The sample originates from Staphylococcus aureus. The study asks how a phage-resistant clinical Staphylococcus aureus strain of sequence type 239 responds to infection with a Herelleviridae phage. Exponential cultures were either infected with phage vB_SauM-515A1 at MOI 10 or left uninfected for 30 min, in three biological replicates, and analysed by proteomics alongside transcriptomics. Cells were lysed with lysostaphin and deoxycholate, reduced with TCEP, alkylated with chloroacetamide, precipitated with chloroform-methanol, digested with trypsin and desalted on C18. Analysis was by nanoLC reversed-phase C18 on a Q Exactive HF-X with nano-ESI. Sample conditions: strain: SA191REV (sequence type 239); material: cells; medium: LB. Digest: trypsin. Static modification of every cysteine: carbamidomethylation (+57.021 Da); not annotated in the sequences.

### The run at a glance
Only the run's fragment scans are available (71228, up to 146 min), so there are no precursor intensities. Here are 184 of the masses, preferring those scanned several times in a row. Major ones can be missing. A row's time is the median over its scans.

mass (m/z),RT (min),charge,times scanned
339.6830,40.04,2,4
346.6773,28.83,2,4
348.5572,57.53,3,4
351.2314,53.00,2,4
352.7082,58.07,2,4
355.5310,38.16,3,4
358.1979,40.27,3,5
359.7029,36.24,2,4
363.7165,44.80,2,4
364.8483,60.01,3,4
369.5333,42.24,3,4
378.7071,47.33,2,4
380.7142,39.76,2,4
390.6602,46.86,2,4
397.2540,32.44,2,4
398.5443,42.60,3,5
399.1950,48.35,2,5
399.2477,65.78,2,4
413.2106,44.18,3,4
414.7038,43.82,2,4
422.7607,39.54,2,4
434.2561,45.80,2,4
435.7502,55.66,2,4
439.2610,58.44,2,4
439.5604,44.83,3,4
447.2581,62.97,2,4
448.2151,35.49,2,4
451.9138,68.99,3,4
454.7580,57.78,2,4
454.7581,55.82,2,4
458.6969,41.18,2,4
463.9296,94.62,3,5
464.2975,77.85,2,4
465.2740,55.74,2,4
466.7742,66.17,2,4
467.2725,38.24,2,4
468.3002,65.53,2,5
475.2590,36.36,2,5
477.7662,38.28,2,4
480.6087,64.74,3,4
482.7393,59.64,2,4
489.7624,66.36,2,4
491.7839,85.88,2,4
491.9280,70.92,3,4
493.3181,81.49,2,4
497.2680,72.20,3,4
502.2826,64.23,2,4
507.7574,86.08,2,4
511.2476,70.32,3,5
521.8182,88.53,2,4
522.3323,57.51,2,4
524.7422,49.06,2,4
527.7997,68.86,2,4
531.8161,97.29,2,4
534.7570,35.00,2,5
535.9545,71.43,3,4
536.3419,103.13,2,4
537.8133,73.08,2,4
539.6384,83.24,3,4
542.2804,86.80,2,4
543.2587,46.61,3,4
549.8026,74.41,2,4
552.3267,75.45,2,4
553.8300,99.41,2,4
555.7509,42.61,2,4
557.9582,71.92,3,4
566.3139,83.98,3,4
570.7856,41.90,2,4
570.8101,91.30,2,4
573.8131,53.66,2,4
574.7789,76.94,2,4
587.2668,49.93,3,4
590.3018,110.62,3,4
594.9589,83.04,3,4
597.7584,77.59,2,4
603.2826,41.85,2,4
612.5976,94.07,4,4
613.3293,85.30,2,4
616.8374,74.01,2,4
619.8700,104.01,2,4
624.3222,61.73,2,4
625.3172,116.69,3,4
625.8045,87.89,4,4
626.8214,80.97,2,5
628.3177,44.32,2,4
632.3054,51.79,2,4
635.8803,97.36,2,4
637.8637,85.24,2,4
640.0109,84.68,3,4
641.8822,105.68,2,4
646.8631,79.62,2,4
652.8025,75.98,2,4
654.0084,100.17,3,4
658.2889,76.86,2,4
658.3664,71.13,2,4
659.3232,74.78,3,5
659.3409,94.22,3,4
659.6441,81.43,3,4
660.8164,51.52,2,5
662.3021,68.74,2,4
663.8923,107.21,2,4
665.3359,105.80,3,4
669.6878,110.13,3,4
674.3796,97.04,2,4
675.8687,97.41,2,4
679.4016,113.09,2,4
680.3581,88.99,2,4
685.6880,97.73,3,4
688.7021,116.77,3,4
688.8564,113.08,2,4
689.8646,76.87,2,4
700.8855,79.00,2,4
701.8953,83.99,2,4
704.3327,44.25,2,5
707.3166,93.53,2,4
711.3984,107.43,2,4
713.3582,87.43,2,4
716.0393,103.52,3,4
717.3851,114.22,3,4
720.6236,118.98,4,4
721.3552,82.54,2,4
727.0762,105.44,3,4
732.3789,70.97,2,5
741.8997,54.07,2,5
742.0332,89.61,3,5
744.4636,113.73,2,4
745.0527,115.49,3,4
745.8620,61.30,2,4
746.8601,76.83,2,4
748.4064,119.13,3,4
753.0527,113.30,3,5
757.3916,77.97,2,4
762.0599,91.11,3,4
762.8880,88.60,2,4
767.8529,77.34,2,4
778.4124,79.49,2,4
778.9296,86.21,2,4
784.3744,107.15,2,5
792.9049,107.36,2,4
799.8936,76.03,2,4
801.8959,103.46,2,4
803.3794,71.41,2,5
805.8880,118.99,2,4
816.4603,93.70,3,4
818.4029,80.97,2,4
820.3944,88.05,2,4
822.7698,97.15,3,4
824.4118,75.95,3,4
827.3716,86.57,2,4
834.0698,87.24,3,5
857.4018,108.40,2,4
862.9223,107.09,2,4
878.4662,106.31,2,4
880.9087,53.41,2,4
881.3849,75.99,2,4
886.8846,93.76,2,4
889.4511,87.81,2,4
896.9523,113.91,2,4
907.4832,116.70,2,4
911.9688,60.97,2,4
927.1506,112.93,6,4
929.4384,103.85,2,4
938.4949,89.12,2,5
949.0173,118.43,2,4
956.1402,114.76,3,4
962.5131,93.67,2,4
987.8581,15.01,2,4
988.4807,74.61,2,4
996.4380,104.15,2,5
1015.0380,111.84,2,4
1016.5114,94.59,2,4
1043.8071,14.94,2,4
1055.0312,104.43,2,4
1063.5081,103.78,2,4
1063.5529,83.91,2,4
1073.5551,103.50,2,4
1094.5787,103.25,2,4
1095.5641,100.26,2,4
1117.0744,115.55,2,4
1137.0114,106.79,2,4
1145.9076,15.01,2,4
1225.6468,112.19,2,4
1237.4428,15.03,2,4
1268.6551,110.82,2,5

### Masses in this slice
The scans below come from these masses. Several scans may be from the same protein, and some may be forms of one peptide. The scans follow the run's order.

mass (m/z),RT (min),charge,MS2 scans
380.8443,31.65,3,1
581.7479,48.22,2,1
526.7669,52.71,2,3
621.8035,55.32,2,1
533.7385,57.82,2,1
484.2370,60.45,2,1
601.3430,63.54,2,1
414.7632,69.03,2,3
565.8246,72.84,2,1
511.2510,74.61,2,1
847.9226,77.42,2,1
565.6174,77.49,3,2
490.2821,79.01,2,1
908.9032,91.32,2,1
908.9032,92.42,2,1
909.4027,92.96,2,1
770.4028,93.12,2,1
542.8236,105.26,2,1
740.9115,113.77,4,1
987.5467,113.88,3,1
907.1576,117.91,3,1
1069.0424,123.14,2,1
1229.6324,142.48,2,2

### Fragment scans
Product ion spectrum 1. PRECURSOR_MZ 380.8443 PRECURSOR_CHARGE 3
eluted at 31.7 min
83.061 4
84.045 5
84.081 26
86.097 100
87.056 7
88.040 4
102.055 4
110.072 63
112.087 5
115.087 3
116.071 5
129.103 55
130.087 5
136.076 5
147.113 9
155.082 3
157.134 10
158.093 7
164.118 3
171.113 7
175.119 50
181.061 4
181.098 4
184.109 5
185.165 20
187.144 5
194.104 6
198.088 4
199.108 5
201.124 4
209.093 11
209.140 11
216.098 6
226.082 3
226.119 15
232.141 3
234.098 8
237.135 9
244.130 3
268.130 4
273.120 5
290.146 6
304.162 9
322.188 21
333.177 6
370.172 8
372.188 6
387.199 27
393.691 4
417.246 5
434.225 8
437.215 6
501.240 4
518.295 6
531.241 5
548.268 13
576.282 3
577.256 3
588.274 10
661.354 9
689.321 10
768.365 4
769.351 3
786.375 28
Peak annotations: {"y1": 175.12, "y2": 322.19, "y3": 437.22, "b2": 237.14, "y1-NH3": 158.09, "a2": 209.14, "imm(E-H2O)": 84.05, "imm(N)": 87.06, "imm(D)": 88.04, "imm(E)": 102.06, "imm(H)": 110.07, "imm(R-NH3)": 112.09}
Top hit: HVENSHDFR
How sure: fairly high
Source protein: Poly(Glycerol-phosphate) alpha-glucosyltransferase (tagE_1, A0A8G2I1S9)
Looks chimeric with: IDKPTSNPDR, 3+, precursor 381.53. Ions: y2 290.15, y3 387.20, y4 501.24, y5 588.27, y6 689.32, y7 786.38

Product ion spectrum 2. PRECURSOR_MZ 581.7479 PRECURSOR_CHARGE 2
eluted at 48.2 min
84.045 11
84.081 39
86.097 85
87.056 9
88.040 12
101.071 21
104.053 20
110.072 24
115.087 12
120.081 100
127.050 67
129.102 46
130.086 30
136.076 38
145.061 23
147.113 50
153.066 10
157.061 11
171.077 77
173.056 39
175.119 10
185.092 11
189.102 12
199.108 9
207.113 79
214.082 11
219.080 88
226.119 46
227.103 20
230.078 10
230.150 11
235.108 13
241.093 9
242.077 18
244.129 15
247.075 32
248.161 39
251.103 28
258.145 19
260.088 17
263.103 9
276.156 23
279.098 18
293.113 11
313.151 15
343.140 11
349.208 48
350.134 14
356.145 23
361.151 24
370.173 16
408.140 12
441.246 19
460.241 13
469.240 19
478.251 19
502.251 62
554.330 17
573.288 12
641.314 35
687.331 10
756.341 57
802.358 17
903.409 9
Peak annotations: {"y1": 147.11, "y2": 248.16, "y3": 349.21, "y4": 478.25, "y5": 641.31, "y6": 756.34, "y7": 903.41, "b2": 173.06, "b3": 260.09, "y1-H2O": 129.10, "y1-NH3": 130.09, "y2-H2O": 230.15, "y4-H2O": 460.24, "b3-H2O": 242.08, "a2": 145.06, "int. DSF": 350.13, "int. DYE": 408.14, "imm(E-H2O)": 84.05, "imm(K-NH3)": 84.08, "imm(D)": 88.04, "imm(F)": 120.08, "imm(Y)": 136.08}
Top hit: GDSFDYETTK
How sure: high
Source protein: Serine-protein kinase RsbW (rsbW, P0A0H6)

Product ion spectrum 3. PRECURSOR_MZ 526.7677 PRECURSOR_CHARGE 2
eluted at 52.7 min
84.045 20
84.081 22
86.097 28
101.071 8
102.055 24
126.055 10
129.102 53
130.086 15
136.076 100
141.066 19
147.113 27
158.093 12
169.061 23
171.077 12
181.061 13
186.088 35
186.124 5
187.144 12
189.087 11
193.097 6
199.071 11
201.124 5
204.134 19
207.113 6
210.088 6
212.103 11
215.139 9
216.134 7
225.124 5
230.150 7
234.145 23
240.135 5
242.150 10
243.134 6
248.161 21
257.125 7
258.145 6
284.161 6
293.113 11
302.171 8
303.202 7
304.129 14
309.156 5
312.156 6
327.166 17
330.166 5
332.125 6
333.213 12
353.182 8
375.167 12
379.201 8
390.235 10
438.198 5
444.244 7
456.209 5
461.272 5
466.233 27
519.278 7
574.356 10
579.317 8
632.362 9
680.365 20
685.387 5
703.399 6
Peak annotations: {"y1": 147.11, "y2": 248.16, "y3": 379.20, "y4": 466.23, "y5": 579.32, "y6": 680.37, "y1-H2O": 129.10, "y1-NH3": 130.09, "y2-H2O": 230.15, "b2-H2O": 199.07, "b5-H2O": 456.21, "a1": 102.06, "a2": 189.09, "int. GVT-H2O": 240.14, "int. GVT": 258.15, "int. TIS-H2O": 284.16, "int. TIS": 302.17, "imm(E-H2O)": 84.05, "imm(K-NH3)": 84.08, "imm(L/I)": 86.10}
Top hit: ESGVTISMTK
How sure: high
Source protein: Serine-protein kinase RsbW (rsbW, P0A0H6)
Looks chimeric with: EGYELQVSK, 2+, precursor 526.77. Ions: y2 234.15, y3 333.21, y4 461.27, y5 574.36, y6 703.40

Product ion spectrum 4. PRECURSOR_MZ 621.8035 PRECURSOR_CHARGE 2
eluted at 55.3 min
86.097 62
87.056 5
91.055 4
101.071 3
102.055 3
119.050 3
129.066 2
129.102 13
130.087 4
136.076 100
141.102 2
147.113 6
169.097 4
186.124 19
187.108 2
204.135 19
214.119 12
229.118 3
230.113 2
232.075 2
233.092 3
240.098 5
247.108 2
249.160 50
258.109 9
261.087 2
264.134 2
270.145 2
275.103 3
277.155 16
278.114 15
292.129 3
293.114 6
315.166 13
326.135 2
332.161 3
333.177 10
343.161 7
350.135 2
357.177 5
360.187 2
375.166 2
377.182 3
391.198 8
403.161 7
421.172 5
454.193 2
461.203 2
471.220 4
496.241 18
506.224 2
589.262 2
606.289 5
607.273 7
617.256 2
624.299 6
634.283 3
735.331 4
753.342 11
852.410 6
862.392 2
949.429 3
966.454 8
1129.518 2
Peak annotations: {"y1": 147.11, "b2": 292.13, "b4": 506.22, "b6": 634.28, "b8": 862.39, "y1-H2O": 129.10, "y1-NH3": 130.09, "y7-H2O²⁺": 360.19, "b2-NH3": 275.10, "b6-NH3": 617.26, "a1": 101.07, "a2": 264.13, "a6": 606.29, "int. DVAG": 343.16, "int. AGVE": 357.18, "imm(E)": 102.06, "imm(Y)": 136.08}
Top hit: QYDVAGVEAYK
How sure: very low
Close rivals: QYVDAGVEAYK (very low)
The peaks leave doubt about the order of one residue pair.
Source protein: Phage portal protein (LB359_11130, A0AAW4Y935), if the peptide is right

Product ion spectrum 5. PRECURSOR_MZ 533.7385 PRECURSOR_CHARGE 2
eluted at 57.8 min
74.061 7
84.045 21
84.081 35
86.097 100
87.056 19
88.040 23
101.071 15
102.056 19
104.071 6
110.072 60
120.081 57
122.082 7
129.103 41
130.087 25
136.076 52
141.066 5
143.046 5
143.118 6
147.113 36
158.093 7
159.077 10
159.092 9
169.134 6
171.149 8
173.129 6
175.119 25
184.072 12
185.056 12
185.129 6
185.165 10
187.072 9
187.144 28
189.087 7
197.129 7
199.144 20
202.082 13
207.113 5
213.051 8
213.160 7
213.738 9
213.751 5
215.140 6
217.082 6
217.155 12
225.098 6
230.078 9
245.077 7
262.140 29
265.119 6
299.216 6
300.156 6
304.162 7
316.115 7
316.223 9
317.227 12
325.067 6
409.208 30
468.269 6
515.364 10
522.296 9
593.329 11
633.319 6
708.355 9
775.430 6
Peak annotations: {"y1": 147.11, "y2": 262.14, "y3": 409.21, "y4": 522.30, "y5": 593.33, "y6": 708.36, "b2": 230.08, "y1-H2O": 129.10, "y1-NH3": 130.09, "b2-NH3": 213.05, "a1": 87.06, "a2": 202.08, "int. DAL": 300.16, "int. EDA": 316.12, "imm(E-H2O)": 84.05, "imm(K-NH3)": 84.08, "imm(L/I)": 86.10, "imm(D)": 88.04, "imm(E)": 102.06, "imm(F)": 120.08}
Top hit: NDEDALFDK
How sure: high
Source protein: Poly(Glycerol-phosphate) alpha-glucosyltransferase (tagE_1, A0A8G2I1S9)

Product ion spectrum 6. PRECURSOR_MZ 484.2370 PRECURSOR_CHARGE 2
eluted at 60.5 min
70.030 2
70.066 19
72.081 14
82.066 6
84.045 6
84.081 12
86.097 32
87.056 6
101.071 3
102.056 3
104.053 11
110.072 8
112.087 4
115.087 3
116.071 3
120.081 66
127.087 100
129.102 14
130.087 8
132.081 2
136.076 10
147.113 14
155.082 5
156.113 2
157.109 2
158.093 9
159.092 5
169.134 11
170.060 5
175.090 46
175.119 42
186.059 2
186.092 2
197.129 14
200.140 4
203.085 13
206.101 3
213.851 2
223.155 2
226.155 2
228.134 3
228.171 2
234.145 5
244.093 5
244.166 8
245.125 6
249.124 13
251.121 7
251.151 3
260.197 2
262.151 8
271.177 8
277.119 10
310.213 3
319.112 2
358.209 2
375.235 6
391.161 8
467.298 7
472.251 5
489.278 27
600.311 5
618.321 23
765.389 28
Peak annotations: {"y1": 175.12, "y2": 262.15, "y3": 375.24, "y4": 489.28, "y5": 618.32, "y6": 765.39, "b2": 203.09, "y1-H2O": 157.11, "y1-NH3": 158.09, "y2-NH3": 245.13, "y3-NH3": 358.21, "y4-NH3": 472.25, "y5-H2O": 600.31, "a2": 175.09, "int. NL-CO": 200.14, "int. NL": 228.13, "int. EN": 244.09, "int. FE-CO": 249.12, "int. FE": 277.12, "int. FEN": 391.16, "imm(E-H2O)": 84.05, "imm(L/I)": 86.10, "imm(N)": 87.06, "imm(E)": 102.06, "imm(M)": 104.05, "imm(R-NH3)": 112.09, "imm(F)": 120.08}
Top hit: AMFENLSR
How sure: high
Source protein: Poly(Glycerol-phosphate) alpha-glucosyltransferase (tagE_1, A0A8G2I1S9)

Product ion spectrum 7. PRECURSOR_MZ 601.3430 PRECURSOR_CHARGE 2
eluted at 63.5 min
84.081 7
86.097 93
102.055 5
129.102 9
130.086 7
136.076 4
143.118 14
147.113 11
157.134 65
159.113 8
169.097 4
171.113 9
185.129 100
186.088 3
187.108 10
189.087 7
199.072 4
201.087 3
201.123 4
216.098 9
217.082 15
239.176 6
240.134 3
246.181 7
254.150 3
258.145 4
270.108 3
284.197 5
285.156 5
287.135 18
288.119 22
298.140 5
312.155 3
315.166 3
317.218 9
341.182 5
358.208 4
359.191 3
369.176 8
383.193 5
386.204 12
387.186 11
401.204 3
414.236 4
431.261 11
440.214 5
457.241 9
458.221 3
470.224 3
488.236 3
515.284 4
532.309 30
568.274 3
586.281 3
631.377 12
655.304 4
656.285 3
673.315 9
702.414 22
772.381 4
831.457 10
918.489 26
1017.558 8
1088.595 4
Peak annotations: {"y1": 147.11, "y2": 246.18, "y3": 317.22, "y4": 431.26, "y5": 532.31, "y6": 631.38, "y7": 702.41, "y8": 831.46, "y9": 918.49, "y10": 1017.56, "y11": 1088.60, "b2": 185.13, "b3": 284.20, "y1-H2O": 129.10, "y1-NH3": 130.09, "y4-NH3": 414.24, "y5-NH3": 515.28, "a2": 157.13, "int. AV-CO": 143.12, "int. VS-CO": 159.11, "int. VS-H2O": 169.10, "int. AV": 171.11, "int. NA": 186.09, "int. VS": 187.11, "int. SE-CO": 189.09, "int. SE-H2O": 199.07, "int. EA": 201.09, "int. VT": 201.12, "int. TN": 216.10, "int. SE": 217.08, "int. AVS-H2O": 240.13, "int. AVS": 258.15, "int. SEA-H2O": 270.11, "int. NAV": 285.16, "int. TNA": 287.14, "int. SEA": 288.12, "int. VTN": 315.17, "int. AVTN": 386.20, "int. AVSE": 387.19, "int. EAVT": 401.20, "imm(K-NH3)": 84.08, "imm(L/I)": 86.10, "imm(E)": 102.06}
Top hit: IAVSEAVTNAVK
How sure: high
Source protein: Serine-protein kinase RsbW (rsbW, P0A0H6)

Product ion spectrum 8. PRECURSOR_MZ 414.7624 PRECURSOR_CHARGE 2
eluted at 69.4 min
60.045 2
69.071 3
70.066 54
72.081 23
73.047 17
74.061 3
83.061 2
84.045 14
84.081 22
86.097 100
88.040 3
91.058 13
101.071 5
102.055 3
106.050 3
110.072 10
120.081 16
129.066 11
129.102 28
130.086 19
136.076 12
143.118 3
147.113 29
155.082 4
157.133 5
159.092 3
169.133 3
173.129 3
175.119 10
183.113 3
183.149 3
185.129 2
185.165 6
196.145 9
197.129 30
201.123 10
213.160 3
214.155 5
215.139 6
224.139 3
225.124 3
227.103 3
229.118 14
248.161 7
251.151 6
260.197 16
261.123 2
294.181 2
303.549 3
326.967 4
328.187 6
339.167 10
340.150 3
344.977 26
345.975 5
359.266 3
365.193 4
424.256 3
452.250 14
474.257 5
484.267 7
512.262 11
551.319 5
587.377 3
Peak annotations: {"y1": 147.11, "y2": 260.20, "y3": 359.27, "y5": 587.38, "y1-H2O": 129.10, "y1-NH3": 130.09, "b2-H2O": 224.14, "b2-NH3": 225.12, "b3-H2O": 339.17, "b3-NH3": 340.15, "b4-H2O": 452.25, "b5-H2O": 551.32, "a1": 101.07, "a2": 214.16, "int. DLV": 328.19, "imm(V)": 72.08, "imm(Q-NH3)": 84.05, "imm(K-NH3)": 84.08, "imm(L/I)": 86.10, "imm(D)": 88.04}
Top hit: QIDLVLK
How sure: fairly high
Source protein: Fibrinogen-binding protein (fib_2, A0A2X2M9U8)

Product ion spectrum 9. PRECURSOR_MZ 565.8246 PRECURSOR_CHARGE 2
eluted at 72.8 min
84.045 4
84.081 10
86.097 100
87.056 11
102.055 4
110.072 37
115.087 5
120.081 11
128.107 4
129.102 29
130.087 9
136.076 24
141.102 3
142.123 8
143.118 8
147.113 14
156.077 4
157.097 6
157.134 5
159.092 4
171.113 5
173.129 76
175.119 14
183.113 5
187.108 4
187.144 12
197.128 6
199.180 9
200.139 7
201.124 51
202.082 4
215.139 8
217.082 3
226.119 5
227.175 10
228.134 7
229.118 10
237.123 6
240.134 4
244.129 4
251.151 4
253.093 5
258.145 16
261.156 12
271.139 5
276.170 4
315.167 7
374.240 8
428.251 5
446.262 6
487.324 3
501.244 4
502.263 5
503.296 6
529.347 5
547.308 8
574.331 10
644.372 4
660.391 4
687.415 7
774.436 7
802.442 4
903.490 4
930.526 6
Peak annotations: {"y1": 147.11, "y4": 446.26, "y5": 547.31, "y6": 660.39, "y7": 774.44, "y9": 930.53, "b2": 201.12, "b3": 258.15, "y1-H2O": 129.10, "y1-NH3": 130.09, "y4-H2O": 428.25, "b2-H2O": 183.11, "b3-H2O": 240.13, "a2": 173.13, "int. LG-CO": 143.12, "int. GV": 157.10, "int. LG": 171.11, "int. LT-CO": 187.14, "int. LT-H2O": 197.13, "int. NL-CO": 200.14, "int. LT": 215.14, "int. NL": 228.13, "int. GVN": 271.14, "imm(E-H2O)": 84.05, "imm(K-NH3)": 84.08, "imm(L/I)": 86.10, "imm(N)": 87.06, "imm(E)": 102.06}
Top hit: SLGVNLTGIEK
How sure: high
Source protein: Poly(Glycerol-phosphate) alpha-glucosyltransferase (tagE_1, A0A8G2I1S9)

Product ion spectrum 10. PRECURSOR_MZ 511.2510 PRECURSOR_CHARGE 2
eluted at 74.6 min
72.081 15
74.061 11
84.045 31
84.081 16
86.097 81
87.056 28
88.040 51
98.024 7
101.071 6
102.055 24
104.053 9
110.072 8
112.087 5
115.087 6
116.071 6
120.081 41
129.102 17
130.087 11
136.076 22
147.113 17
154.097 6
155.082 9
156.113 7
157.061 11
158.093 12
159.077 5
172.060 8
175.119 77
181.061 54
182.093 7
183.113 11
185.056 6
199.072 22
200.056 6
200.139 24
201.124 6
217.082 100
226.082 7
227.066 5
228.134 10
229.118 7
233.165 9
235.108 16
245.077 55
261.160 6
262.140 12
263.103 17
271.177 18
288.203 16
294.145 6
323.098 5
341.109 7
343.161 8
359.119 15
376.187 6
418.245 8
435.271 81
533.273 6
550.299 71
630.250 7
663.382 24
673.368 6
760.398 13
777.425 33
Peak annotations: {"y1": 175.12, "y2": 288.20, "y3": 435.27, "y4": 550.30, "y5": 663.38, "y6": 777.43, "b2": 245.08, "b3": 359.12, "y1-NH3": 158.09, "y2-NH3": 271.18, "y3-NH3": 418.25, "y4-NH3": 533.27, "y6-NH3": 760.40, "b2-H2O": 227.07, "b3-H2O": 341.11, "a1": 88.04, "a2": 217.08, "int. NI-CO": 200.14, "int. ID-CO": 201.12, "int. NI": 228.13, "int. ID": 229.12, "int. FL-CO": 233.17, "int. DF-CO": 235.11, "int. FL": 261.16, "int. DF": 263.10, "int. NID": 343.16, "int. IDF": 376.19, "imm(E-H2O)": 84.05, "imm(L/I)": 86.10, "imm(N)": 87.06, "imm(E)": 102.06, "imm(R-NH3)": 112.09, "imm(F)": 120.08}
Top hit: DENIDFLR
How sure: high
Source protein: Serine-protein kinase RsbW (rsbW, P0A0H6)

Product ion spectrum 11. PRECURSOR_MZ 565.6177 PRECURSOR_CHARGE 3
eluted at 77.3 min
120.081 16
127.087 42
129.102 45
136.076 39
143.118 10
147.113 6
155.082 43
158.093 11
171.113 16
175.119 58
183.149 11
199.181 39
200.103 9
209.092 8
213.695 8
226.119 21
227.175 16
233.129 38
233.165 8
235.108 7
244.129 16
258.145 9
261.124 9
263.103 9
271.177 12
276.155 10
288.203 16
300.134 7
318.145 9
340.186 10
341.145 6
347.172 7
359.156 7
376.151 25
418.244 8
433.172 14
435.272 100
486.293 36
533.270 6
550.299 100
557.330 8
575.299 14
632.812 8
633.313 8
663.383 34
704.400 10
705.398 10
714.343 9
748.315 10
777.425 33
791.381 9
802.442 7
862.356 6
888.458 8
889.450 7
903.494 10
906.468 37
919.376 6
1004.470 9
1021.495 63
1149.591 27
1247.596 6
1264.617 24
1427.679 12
Compared with scan 10, this peptide measures about 673.34 Da heavier. The peaks in common include that scan's y1, y2, y3, y4, y5 and y6.
Peak annotations: {"y1": 175.12, "y2": 288.20, "y3": 435.27, "y4": 550.30, "y5": 663.38, "y6": 777.43, "y7": 906.47, "y8": 1021.50, "y9": 1149.59, "y9²⁺": 575.30, "y10": 1264.62, "y10²⁺": 632.81, "y11": 1427.68, "y11²⁺": 714.34, "y13²⁺": 791.38, "b2": 171.11, "y1-NH3": 158.09, "y2-NH3": 271.18, "y3-NH3": 418.24, "y4-NH3": 533.27, "y7-H2O": 888.46, "y7-NH3": 889.45, "y8-NH3": 1004.47, "y10-NH3": 1247.60, "a2": 143.12, "int. GP-CO": 127.09, "int. GP": 155.08, "int. PY-CO": 233.13, "int. DF-CO": 235.11, "int. DK": 244.13, "int. PY": 261.12, "int. DF": 263.10, "int. GPY": 318.15, "int. DKD": 359.16, "int. PYD": 376.15, "int. GPYD": 433.17, "int. PYDKDE": 748.32, "imm(F)": 120.08, "imm(Y)": 136.08, "y10²⁺ M+1": 633.31}
Top hit: IGPYDKDENIDFLR
How sure: high
Source protein: Serine-protein kinase RsbW (rsbW, P0A0H6)
Looks chimeric with: LLAQFAPIEK, 2+, precursor 565.33. Ions: y1 147.11, b2 227.18, y2 276.16, y4 486.29, y5 557.33, y6 704.40, y8 903.49

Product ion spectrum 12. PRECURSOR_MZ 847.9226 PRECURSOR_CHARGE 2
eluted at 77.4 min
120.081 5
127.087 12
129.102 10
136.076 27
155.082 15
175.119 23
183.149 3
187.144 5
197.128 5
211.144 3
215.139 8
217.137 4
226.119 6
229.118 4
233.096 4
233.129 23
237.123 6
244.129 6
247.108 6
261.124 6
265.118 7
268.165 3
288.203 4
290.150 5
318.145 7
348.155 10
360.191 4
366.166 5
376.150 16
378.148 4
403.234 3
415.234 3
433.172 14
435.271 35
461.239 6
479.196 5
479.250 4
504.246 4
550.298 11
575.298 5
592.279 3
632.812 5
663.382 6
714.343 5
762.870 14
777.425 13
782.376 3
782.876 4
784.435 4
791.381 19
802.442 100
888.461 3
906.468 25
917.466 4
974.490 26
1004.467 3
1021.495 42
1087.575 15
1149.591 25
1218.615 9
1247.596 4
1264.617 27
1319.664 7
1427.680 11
The same neutral mass as scan 11, in a different charge state and at about the same time. The peaks in common include that scan's y8, y9, y9²⁺, y10, y10²⁺, y11, y11²⁺ and y13²⁺.
Peak annotations: {"y1": 175.12, "y2": 288.20, "y3": 435.27, "y4": 550.30, "y5": 663.38, "y6": 777.43, "y7": 906.47, "y8": 1021.50, "y9": 1149.59, "y9²⁺": 575.30, "y10": 1264.62, "y10²⁺": 632.81, "y11": 1427.68, "y11²⁺": 714.34, "y12²⁺": 762.87, "y13²⁺": 791.38, "b3": 268.17, "y7-H2O": 888.46, "y8-NH3": 1004.47, "y10-NH3": 1247.60, "y13-H2O²⁺": 782.38, "int. GP-CO": 127.09, "int. GP": 155.08, "int. ID": 229.12, "int. PY-CO": 233.13, "int. DK": 244.13, "int. PY": 261.12, "int. GPY": 318.15, "int. PYD": 376.15, "int. GPYD": 433.17, "int. PYDK": 504.25, "imm(F)": 120.08, "imm(Y)": 136.08, "y13-H2O²⁺ M+1": 782.88}
Top hit: IGPYDKDENIDFLR
How sure: high
Source protein: Serine-protein kinase RsbW (rsbW, P0A0H6)

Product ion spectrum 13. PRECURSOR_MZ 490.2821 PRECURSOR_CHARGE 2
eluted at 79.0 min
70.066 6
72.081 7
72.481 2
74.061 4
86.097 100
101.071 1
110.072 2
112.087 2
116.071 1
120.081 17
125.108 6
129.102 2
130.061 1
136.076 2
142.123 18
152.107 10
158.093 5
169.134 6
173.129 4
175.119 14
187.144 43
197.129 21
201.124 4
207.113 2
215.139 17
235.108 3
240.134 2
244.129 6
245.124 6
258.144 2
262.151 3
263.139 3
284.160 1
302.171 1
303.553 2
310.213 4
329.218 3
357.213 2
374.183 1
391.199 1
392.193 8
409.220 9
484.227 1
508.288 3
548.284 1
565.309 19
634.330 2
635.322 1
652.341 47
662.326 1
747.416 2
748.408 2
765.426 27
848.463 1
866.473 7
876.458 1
Peak annotations: {"y1": 175.12, "y2": 262.15, "y3": 409.22, "y4": 508.29, "y5": 565.31, "y6": 652.34, "y7": 765.43, "y8": 866.47, "b2": 215.14, "y1-NH3": 158.09, "y2-NH3": 245.12, "y3-NH3": 392.19, "y5-NH3": 548.28, "y6-H2O": 634.33, "y7-H2O": 747.42, "y8-H2O": 848.46, "b2-H2O": 197.13, "b3-H2O": 310.21, "a2": 187.14, "int. LS-CO": 173.13, "int. LS": 201.12, "int. FS-CO": 207.11, "int. FS": 235.11, "int. LSG-H2O": 240.13, "int. SGV": 244.13, "int. LSG": 258.14, "int. TLS-H2O": 284.16, "int. TLS": 302.17, "int. LSGV": 357.21, "int. SGVF": 391.20, "imm(V)": 72.08, "imm(T)": 74.06, "imm(L/I)": 86.10, "imm(R-NH3)": 112.09, "imm(F)": 120.08}
Top hit: LTLSGVFSR
How sure: high
Source protein: Serine-protein kinase RsbW (rsbW, P0A0H6)

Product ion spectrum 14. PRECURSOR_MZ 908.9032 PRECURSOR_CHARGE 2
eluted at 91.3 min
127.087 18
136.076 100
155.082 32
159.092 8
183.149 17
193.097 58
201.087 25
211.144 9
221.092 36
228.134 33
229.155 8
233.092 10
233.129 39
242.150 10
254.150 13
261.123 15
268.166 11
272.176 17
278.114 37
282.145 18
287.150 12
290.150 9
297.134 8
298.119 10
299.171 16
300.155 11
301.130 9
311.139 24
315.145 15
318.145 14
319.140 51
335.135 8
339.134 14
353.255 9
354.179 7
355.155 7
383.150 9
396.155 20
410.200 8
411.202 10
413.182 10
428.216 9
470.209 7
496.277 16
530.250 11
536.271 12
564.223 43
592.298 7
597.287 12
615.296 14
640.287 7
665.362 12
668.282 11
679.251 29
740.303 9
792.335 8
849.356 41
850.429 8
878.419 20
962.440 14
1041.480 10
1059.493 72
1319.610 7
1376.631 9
Peak annotations: none made
Top hit: unidentified

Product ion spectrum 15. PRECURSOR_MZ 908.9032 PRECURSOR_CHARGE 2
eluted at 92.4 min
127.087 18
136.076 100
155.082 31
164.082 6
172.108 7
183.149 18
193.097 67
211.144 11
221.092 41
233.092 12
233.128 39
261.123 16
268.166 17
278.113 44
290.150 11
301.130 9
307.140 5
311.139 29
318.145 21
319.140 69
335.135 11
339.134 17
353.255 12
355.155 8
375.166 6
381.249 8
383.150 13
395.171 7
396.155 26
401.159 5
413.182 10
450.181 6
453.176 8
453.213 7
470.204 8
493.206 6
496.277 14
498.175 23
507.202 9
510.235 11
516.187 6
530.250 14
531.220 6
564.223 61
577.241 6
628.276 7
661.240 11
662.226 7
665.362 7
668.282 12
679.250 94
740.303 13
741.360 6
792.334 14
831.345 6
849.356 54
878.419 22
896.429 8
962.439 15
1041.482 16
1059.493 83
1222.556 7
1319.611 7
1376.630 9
Peak annotations: {"y11": 1376.63, "b2": 278.11, "b6": 741.36, "b8": 1041.48, "b10²⁺": 668.28, "a3": 413.18, "imm(Y)": 136.08}
Top hit: YNYTAKNWMYYDGK
How sure: very low
Source protein: DNA primase (EIH03_17100, A0AB37XLZ4), if the peptide is right

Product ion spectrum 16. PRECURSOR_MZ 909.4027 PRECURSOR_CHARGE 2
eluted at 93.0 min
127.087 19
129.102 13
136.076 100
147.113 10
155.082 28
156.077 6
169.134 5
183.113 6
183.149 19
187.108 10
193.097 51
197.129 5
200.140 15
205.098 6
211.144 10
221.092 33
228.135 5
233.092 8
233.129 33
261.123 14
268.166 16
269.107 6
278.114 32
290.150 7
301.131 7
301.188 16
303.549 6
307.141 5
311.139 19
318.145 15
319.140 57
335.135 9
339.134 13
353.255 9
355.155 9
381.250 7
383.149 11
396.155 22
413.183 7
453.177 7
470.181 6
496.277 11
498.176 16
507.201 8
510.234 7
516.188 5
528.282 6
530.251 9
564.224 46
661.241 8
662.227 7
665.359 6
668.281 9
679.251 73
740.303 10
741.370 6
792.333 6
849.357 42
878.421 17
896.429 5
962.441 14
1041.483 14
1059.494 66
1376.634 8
Peak annotations: {"y1": 147.11, "y11": 1376.63, "b2": 278.11, "b8": 1041.48, "y1-H2O": 129.10, "y2-NH3": 187.11, "a3": 413.18, "imm(Y)": 136.08}
Top hit: YNYTAKNWMYYDGK isolated at M+1
How sure: low
Source protein: DNA primase (EIH03_17100, A0AB37XLZ4), if the peptide is right

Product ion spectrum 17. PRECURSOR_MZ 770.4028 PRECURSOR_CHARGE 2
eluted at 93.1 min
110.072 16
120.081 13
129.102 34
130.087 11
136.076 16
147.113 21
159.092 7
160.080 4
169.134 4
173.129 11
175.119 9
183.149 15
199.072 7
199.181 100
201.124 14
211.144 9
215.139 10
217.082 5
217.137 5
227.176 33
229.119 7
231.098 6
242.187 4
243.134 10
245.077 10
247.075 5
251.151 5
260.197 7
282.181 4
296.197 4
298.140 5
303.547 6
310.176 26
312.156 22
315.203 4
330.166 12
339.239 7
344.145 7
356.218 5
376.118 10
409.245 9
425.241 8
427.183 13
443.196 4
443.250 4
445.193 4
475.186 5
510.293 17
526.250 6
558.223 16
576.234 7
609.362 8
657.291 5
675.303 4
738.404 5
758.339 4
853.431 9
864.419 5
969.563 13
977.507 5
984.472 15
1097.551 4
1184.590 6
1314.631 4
Peak annotations: {"y1": 147.11, "y2": 310.18, "y3": 409.25, "y4": 510.29, "y5": 609.36, "y6": 738.40, "y7": 853.43, "y8": 984.47, "y9": 1097.55, "y10": 1184.59, "b2": 227.18, "b3": 356.22, "b4": 443.25, "y1-H2O": 129.10, "y1-NH3": 130.09, "b4-H2O": 425.24, "a2": 199.18, "int. SL-CO": 173.13, "int. ES-H2O": 199.07, "int. SL": 201.12, "int. IE-CO": 215.14, "int. ES": 217.08, "int. EV": 229.12, "int. IE": 243.13, "int. DE": 245.08, "int. MD": 247.08, "int. IES-H2O": 312.16, "int. IES": 330.17, "int. DEV": 344.15, "int. MDE": 376.12, "int. DEVT": 445.19, "int. MDEV": 475.19, "imm(Y)": 136.08}
Top hit: LIESLMDEVTVYK
How sure: high
Source protein: Serine-protein kinase RsbW (rsbW, P0A0H6)

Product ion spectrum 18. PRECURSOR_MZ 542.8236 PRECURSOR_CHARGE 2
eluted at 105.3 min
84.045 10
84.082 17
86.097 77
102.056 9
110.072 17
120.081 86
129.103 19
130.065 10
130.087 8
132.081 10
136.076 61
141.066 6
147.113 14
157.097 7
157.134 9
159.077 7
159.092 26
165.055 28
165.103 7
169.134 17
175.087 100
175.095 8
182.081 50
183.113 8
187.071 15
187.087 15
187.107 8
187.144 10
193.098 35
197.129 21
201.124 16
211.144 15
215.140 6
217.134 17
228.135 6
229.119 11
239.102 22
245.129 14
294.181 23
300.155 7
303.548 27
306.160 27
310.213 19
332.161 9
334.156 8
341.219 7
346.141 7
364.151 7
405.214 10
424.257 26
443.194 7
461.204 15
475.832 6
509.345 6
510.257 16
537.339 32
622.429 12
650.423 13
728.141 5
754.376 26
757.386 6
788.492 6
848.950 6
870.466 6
Peak annotations: {"y1": 182.08, "y2": 239.10, "b2": 211.14, "b3": 310.21, "b5": 537.34, "b6": 650.42, "a5": 509.35, "a6": 622.43, "int. INI": 341.22, "int. PVIN": 424.26, "imm(L/I)": 86.10, "imm(Y)": 136.08}
Top hit: IPVINIPVGY
How sure: high
Source protein: Poly(Glycerol-phosphate) alpha-glucosyltransferase (tagE_1, A0A8G2I1S9)

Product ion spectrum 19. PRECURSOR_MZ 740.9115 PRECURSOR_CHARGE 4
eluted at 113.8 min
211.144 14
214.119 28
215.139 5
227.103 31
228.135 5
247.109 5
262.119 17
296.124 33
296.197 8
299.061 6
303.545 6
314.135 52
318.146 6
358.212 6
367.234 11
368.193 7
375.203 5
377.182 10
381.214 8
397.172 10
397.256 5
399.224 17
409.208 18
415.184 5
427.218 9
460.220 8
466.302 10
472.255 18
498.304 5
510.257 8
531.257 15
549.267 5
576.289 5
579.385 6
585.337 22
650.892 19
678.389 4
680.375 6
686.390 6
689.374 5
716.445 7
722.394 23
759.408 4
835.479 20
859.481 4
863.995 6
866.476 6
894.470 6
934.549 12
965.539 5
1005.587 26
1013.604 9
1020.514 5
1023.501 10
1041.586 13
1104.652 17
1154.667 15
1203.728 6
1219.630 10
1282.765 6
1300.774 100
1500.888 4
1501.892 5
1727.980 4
Peak annotations: {"y3": 397.26, "y4": 498.30, "y5": 585.34, "y6": 722.39, "y7": 835.48, "y8": 934.55, "y9": 1005.59, "y10": 1104.65, "y11": 1203.73, "y12": 1300.77, "y12²⁺": 650.89, "y14": 1500.89, "y16²⁺": 864.00, "b2": 214.12, "b3": 377.18, "b5": 549.27, "b7": 759.41, "b9": 1020.51, "y12-H2O": 1282.77, "b4-H2O": 460.22, "b5-H2O": 531.26, "int. PI": 211.14, "int. LT": 215.14, "int. PE": 227.10, "int. NL": 228.14, "int. FN": 262.12, "int. PES-H2O": 296.12, "int. PVV": 296.20, "int. PES": 314.14, "int. PIF": 358.21, "int. PVVA": 367.23, "int. IFN": 375.20, "int. TPES": 415.18, "int. PESI": 427.22, "int. PVVAV": 466.30, "int. PIFN": 472.26, "int. PVVAVL": 579.39, "int. PIFNLT": 686.39, "y14 M+1": 1501.89}
Top hit: NVYTAPIFNLTPESIPVVAVLHSTHIK
How sure: high
Source protein: Poly(Glycerol-phosphate) alpha-glucosyltransferase (tagE_1, A0A8G2I1S9)

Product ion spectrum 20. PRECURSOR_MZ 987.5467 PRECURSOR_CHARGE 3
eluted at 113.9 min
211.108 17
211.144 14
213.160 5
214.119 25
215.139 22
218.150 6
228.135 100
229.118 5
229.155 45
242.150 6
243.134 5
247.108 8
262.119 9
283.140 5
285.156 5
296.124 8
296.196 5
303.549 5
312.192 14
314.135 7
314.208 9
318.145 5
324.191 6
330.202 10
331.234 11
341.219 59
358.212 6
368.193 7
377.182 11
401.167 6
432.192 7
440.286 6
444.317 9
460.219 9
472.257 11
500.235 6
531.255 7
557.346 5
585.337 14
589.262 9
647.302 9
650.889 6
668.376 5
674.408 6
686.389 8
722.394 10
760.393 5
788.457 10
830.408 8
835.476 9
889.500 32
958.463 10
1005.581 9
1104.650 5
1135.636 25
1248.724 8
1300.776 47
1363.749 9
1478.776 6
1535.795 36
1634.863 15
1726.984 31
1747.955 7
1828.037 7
The same neutral mass as scan 19, in a different charge state and at about the same time. Shared peaks include that scan's b3, y5, y6, y7, y9, y10, y12 and y12²⁺.
Peak annotations: {"y5": 585.34, "y6": 722.39, "y7": 835.48, "y9": 1005.58, "y10": 1104.65, "y12": 1300.78, "y12²⁺": 650.89, "y16": 1726.98, "y17": 1828.04, "b2": 214.12, "b3": 377.18, "b4-H2O": 460.22, "b5-H2O": 531.26, "int. PES-H2O": 296.12, "int. PVV": 296.20, "int. LTP": 312.19, "int. PES": 314.14, "int. PIF": 358.21, "int. PIFN": 472.26, "int. PIFNLT": 686.39}
Top hit: NVYTAPIFNLTPESIPVVAVLHSTHIK
How sure: fairly high
Source protein: Poly(Glycerol-phosphate) alpha-glucosyltransferase (tagE_1, A0A8G2I1S9)
Looks chimeric with: VQLVGDDLFVTNTEILAK, 2+, precursor 988.04. Ions: y2 218.15, b2 228.14, y3 331.23, b3 341.22, b4 440.29, y4 444.32, y6 674.41, y8 889.50, y10 1135.64, y11 1248.72, y12 1363.75, y13 1478.78, y14 1535.80, y15 1634.86, y16 1747.96

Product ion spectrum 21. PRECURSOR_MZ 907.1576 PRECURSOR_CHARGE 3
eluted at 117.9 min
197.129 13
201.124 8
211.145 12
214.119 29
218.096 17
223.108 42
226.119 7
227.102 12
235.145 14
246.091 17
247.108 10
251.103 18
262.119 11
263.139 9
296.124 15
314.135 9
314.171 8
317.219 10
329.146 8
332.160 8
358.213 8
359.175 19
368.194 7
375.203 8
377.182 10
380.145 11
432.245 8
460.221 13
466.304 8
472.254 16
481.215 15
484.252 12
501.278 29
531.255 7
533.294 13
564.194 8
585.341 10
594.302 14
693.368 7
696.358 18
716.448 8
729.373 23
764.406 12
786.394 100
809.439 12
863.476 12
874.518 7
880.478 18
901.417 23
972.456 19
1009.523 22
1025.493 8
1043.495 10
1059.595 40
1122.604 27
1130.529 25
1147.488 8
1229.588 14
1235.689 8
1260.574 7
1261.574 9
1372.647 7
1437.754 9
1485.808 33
Compared with scan 19, this peptide measures about 241.17 Da lighter. The peaks in common include that scan's b2 and b3. Shifted by that mass: scan 19's y6 to 481.22 (y4 here), y7 to 594.30 (y5 here), y8 to 693.37 (y6 here), y9 to 764.41 (y7 here), y10 to 863.48 (y8 here).
Peak annotations: {"y4": 481.22, "y5": 594.30, "y6": 693.37, "y7": 764.41, "y8": 863.48, "y8²⁺": 432.25, "y10": 1059.60, "y14": 1485.81, "b2": 214.12, "b3": 377.18, "b3-H2O": 359.18, "b4-H2O": 460.22, "b5-H2O": 531.26, "int. PES-H2O": 296.12, "int. PES": 314.14, "int. PIF": 358.21, "int. IFN": 375.20, "int. PVVAV": 466.30, "int. PIFN": 472.25, "int. PIFNL": 585.34}
Top hit: NVYTAPIFNLTPESIPVVAVLHSTH
How sure: fairly high
Source protein: Poly(Glycerol-phosphate) alpha-glucosyltransferase (tagE_1, A0A8G2I1S9)

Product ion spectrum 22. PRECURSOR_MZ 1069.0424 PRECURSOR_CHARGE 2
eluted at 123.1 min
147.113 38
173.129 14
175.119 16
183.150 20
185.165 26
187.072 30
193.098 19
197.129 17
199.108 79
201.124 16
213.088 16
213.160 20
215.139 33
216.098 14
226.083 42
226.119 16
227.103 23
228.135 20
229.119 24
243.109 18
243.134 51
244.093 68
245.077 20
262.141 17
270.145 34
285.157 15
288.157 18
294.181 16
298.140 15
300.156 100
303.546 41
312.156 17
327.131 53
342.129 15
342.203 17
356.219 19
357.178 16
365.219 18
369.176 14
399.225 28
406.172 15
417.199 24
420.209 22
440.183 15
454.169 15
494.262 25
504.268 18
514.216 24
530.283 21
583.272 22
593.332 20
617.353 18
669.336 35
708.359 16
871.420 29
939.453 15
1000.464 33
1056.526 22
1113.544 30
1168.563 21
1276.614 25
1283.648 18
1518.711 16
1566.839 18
Peak annotations: {"y1": 147.11, "y2": 262.14, "y4": 504.27, "y5": 617.35, "y8": 1056.53, "y10": 1283.65, "y13": 1566.84, "b2": 244.09, "b2-H2O": 226.08, "b4-H2O": 454.17, "a2": 216.10}
Top hit: ENNNVGIINIYFEILEDK
How sure: fairly high
Source protein: Serine-protein kinase RsbW (rsbW, P0A0H6)

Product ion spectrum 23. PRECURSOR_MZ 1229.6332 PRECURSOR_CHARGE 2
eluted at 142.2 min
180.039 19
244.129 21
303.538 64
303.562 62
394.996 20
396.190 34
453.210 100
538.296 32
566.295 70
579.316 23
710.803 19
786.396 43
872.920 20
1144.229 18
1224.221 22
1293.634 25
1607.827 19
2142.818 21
Peak annotations: none made
Top hit: no reliable match

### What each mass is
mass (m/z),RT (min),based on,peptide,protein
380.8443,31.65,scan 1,HVENSHDFR,Poly(Glycerol-phosphate) alpha-glucosyltransferase (A0A8G2I1S9)
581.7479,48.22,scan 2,GDSFDYETTK,rsbW
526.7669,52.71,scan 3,ESGVTISMTK,rsbW
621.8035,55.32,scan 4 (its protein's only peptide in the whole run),QYDVAGVEAYK (only a guess),"Phage portal protein (A0AAW4Y935), if the peptide is right (rests on one peptide)"
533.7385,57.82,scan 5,NDEDALFDK,Poly(Glycerol-phosphate) alpha-glucosyltransferase (A0A8G2I1S9)
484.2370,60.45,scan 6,AMFENLSR,Poly(Glycerol-phosphate) alpha-glucosyltransferase (A0A8G2I1S9)
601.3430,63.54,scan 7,IAVSEAVTNAVK,rsbW
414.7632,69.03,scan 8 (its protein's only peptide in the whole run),QIDLVLK,Fibrinogen-binding protein (A0A2X2M9U8) (rests on one peptide)
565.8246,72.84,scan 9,SLGVNLTGIEK,Poly(Glycerol-phosphate) alpha-glucosyltransferase (A0A8G2I1S9)
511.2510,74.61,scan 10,DENIDFLR,rsbW
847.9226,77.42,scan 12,IGPYDKDENIDFLR,rsbW
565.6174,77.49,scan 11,IGPYDKDENIDFLR,rsbW
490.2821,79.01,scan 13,LTLSGVFSR,rsbW
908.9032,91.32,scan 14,unknown,-
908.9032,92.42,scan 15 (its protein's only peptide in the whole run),YNYTAKNWMYYDGK (only a guess),"DNA primase (A0AB37XLZ4), if the peptide is right (rests on one peptide)"
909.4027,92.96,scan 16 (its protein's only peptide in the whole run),YNYTAKNWMYYDGK isolated at M+1 (only a guess),"DNA primase (A0AB37XLZ4), if the peptide is right (rests on one peptide)"
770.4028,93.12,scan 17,LIESLMDEVTVYK,rsbW
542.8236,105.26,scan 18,IPVINIPVGY,Poly(Glycerol-phosphate) alpha-glucosyltransferase (A0A8G2I1S9)
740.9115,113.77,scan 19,NVYTAPIFNLTPESIPVVAVLHSTHIK,Poly(Glycerol-phosphate) alpha-glucosyltransferase (A0A8G2I1S9)
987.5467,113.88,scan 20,NVYTAPIFNLTPESIPVVAVLHSTHIK,Poly(Glycerol-phosphate) alpha-glucosyltransferase (A0A8G2I1S9)
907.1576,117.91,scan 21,NVYTAPIFNLTPESIPVVAVLHSTH,Poly(Glycerol-phosphate) alpha-glucosyltransferase (A0A8G2I1S9)
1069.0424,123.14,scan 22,ENNNVGIINIYFEILEDK,rsbW
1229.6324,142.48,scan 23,unknown,-

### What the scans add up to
- Scans 1, 5, 6, 9, 18, 19, 20 and 21: 7 peptides of Poly(Glycerol-phosphate) alpha-glucosyltransferase (tagE_1, A0A8G2I1S9). These scans cover residues 8-18, 93-101, 225-251, 267-274, 297-306 and 447-455 of its 496 residues.
- Scans 2, 3, 7, 10, 11, 12, 13, 17 and 22: 8 peptides of Serine-protein kinase RsbW (rsbW, P0A0H6). These scans cover residues 24-32, 45-56, 61-78, 87-96, 99-112 and 120-142 of its 159 residues.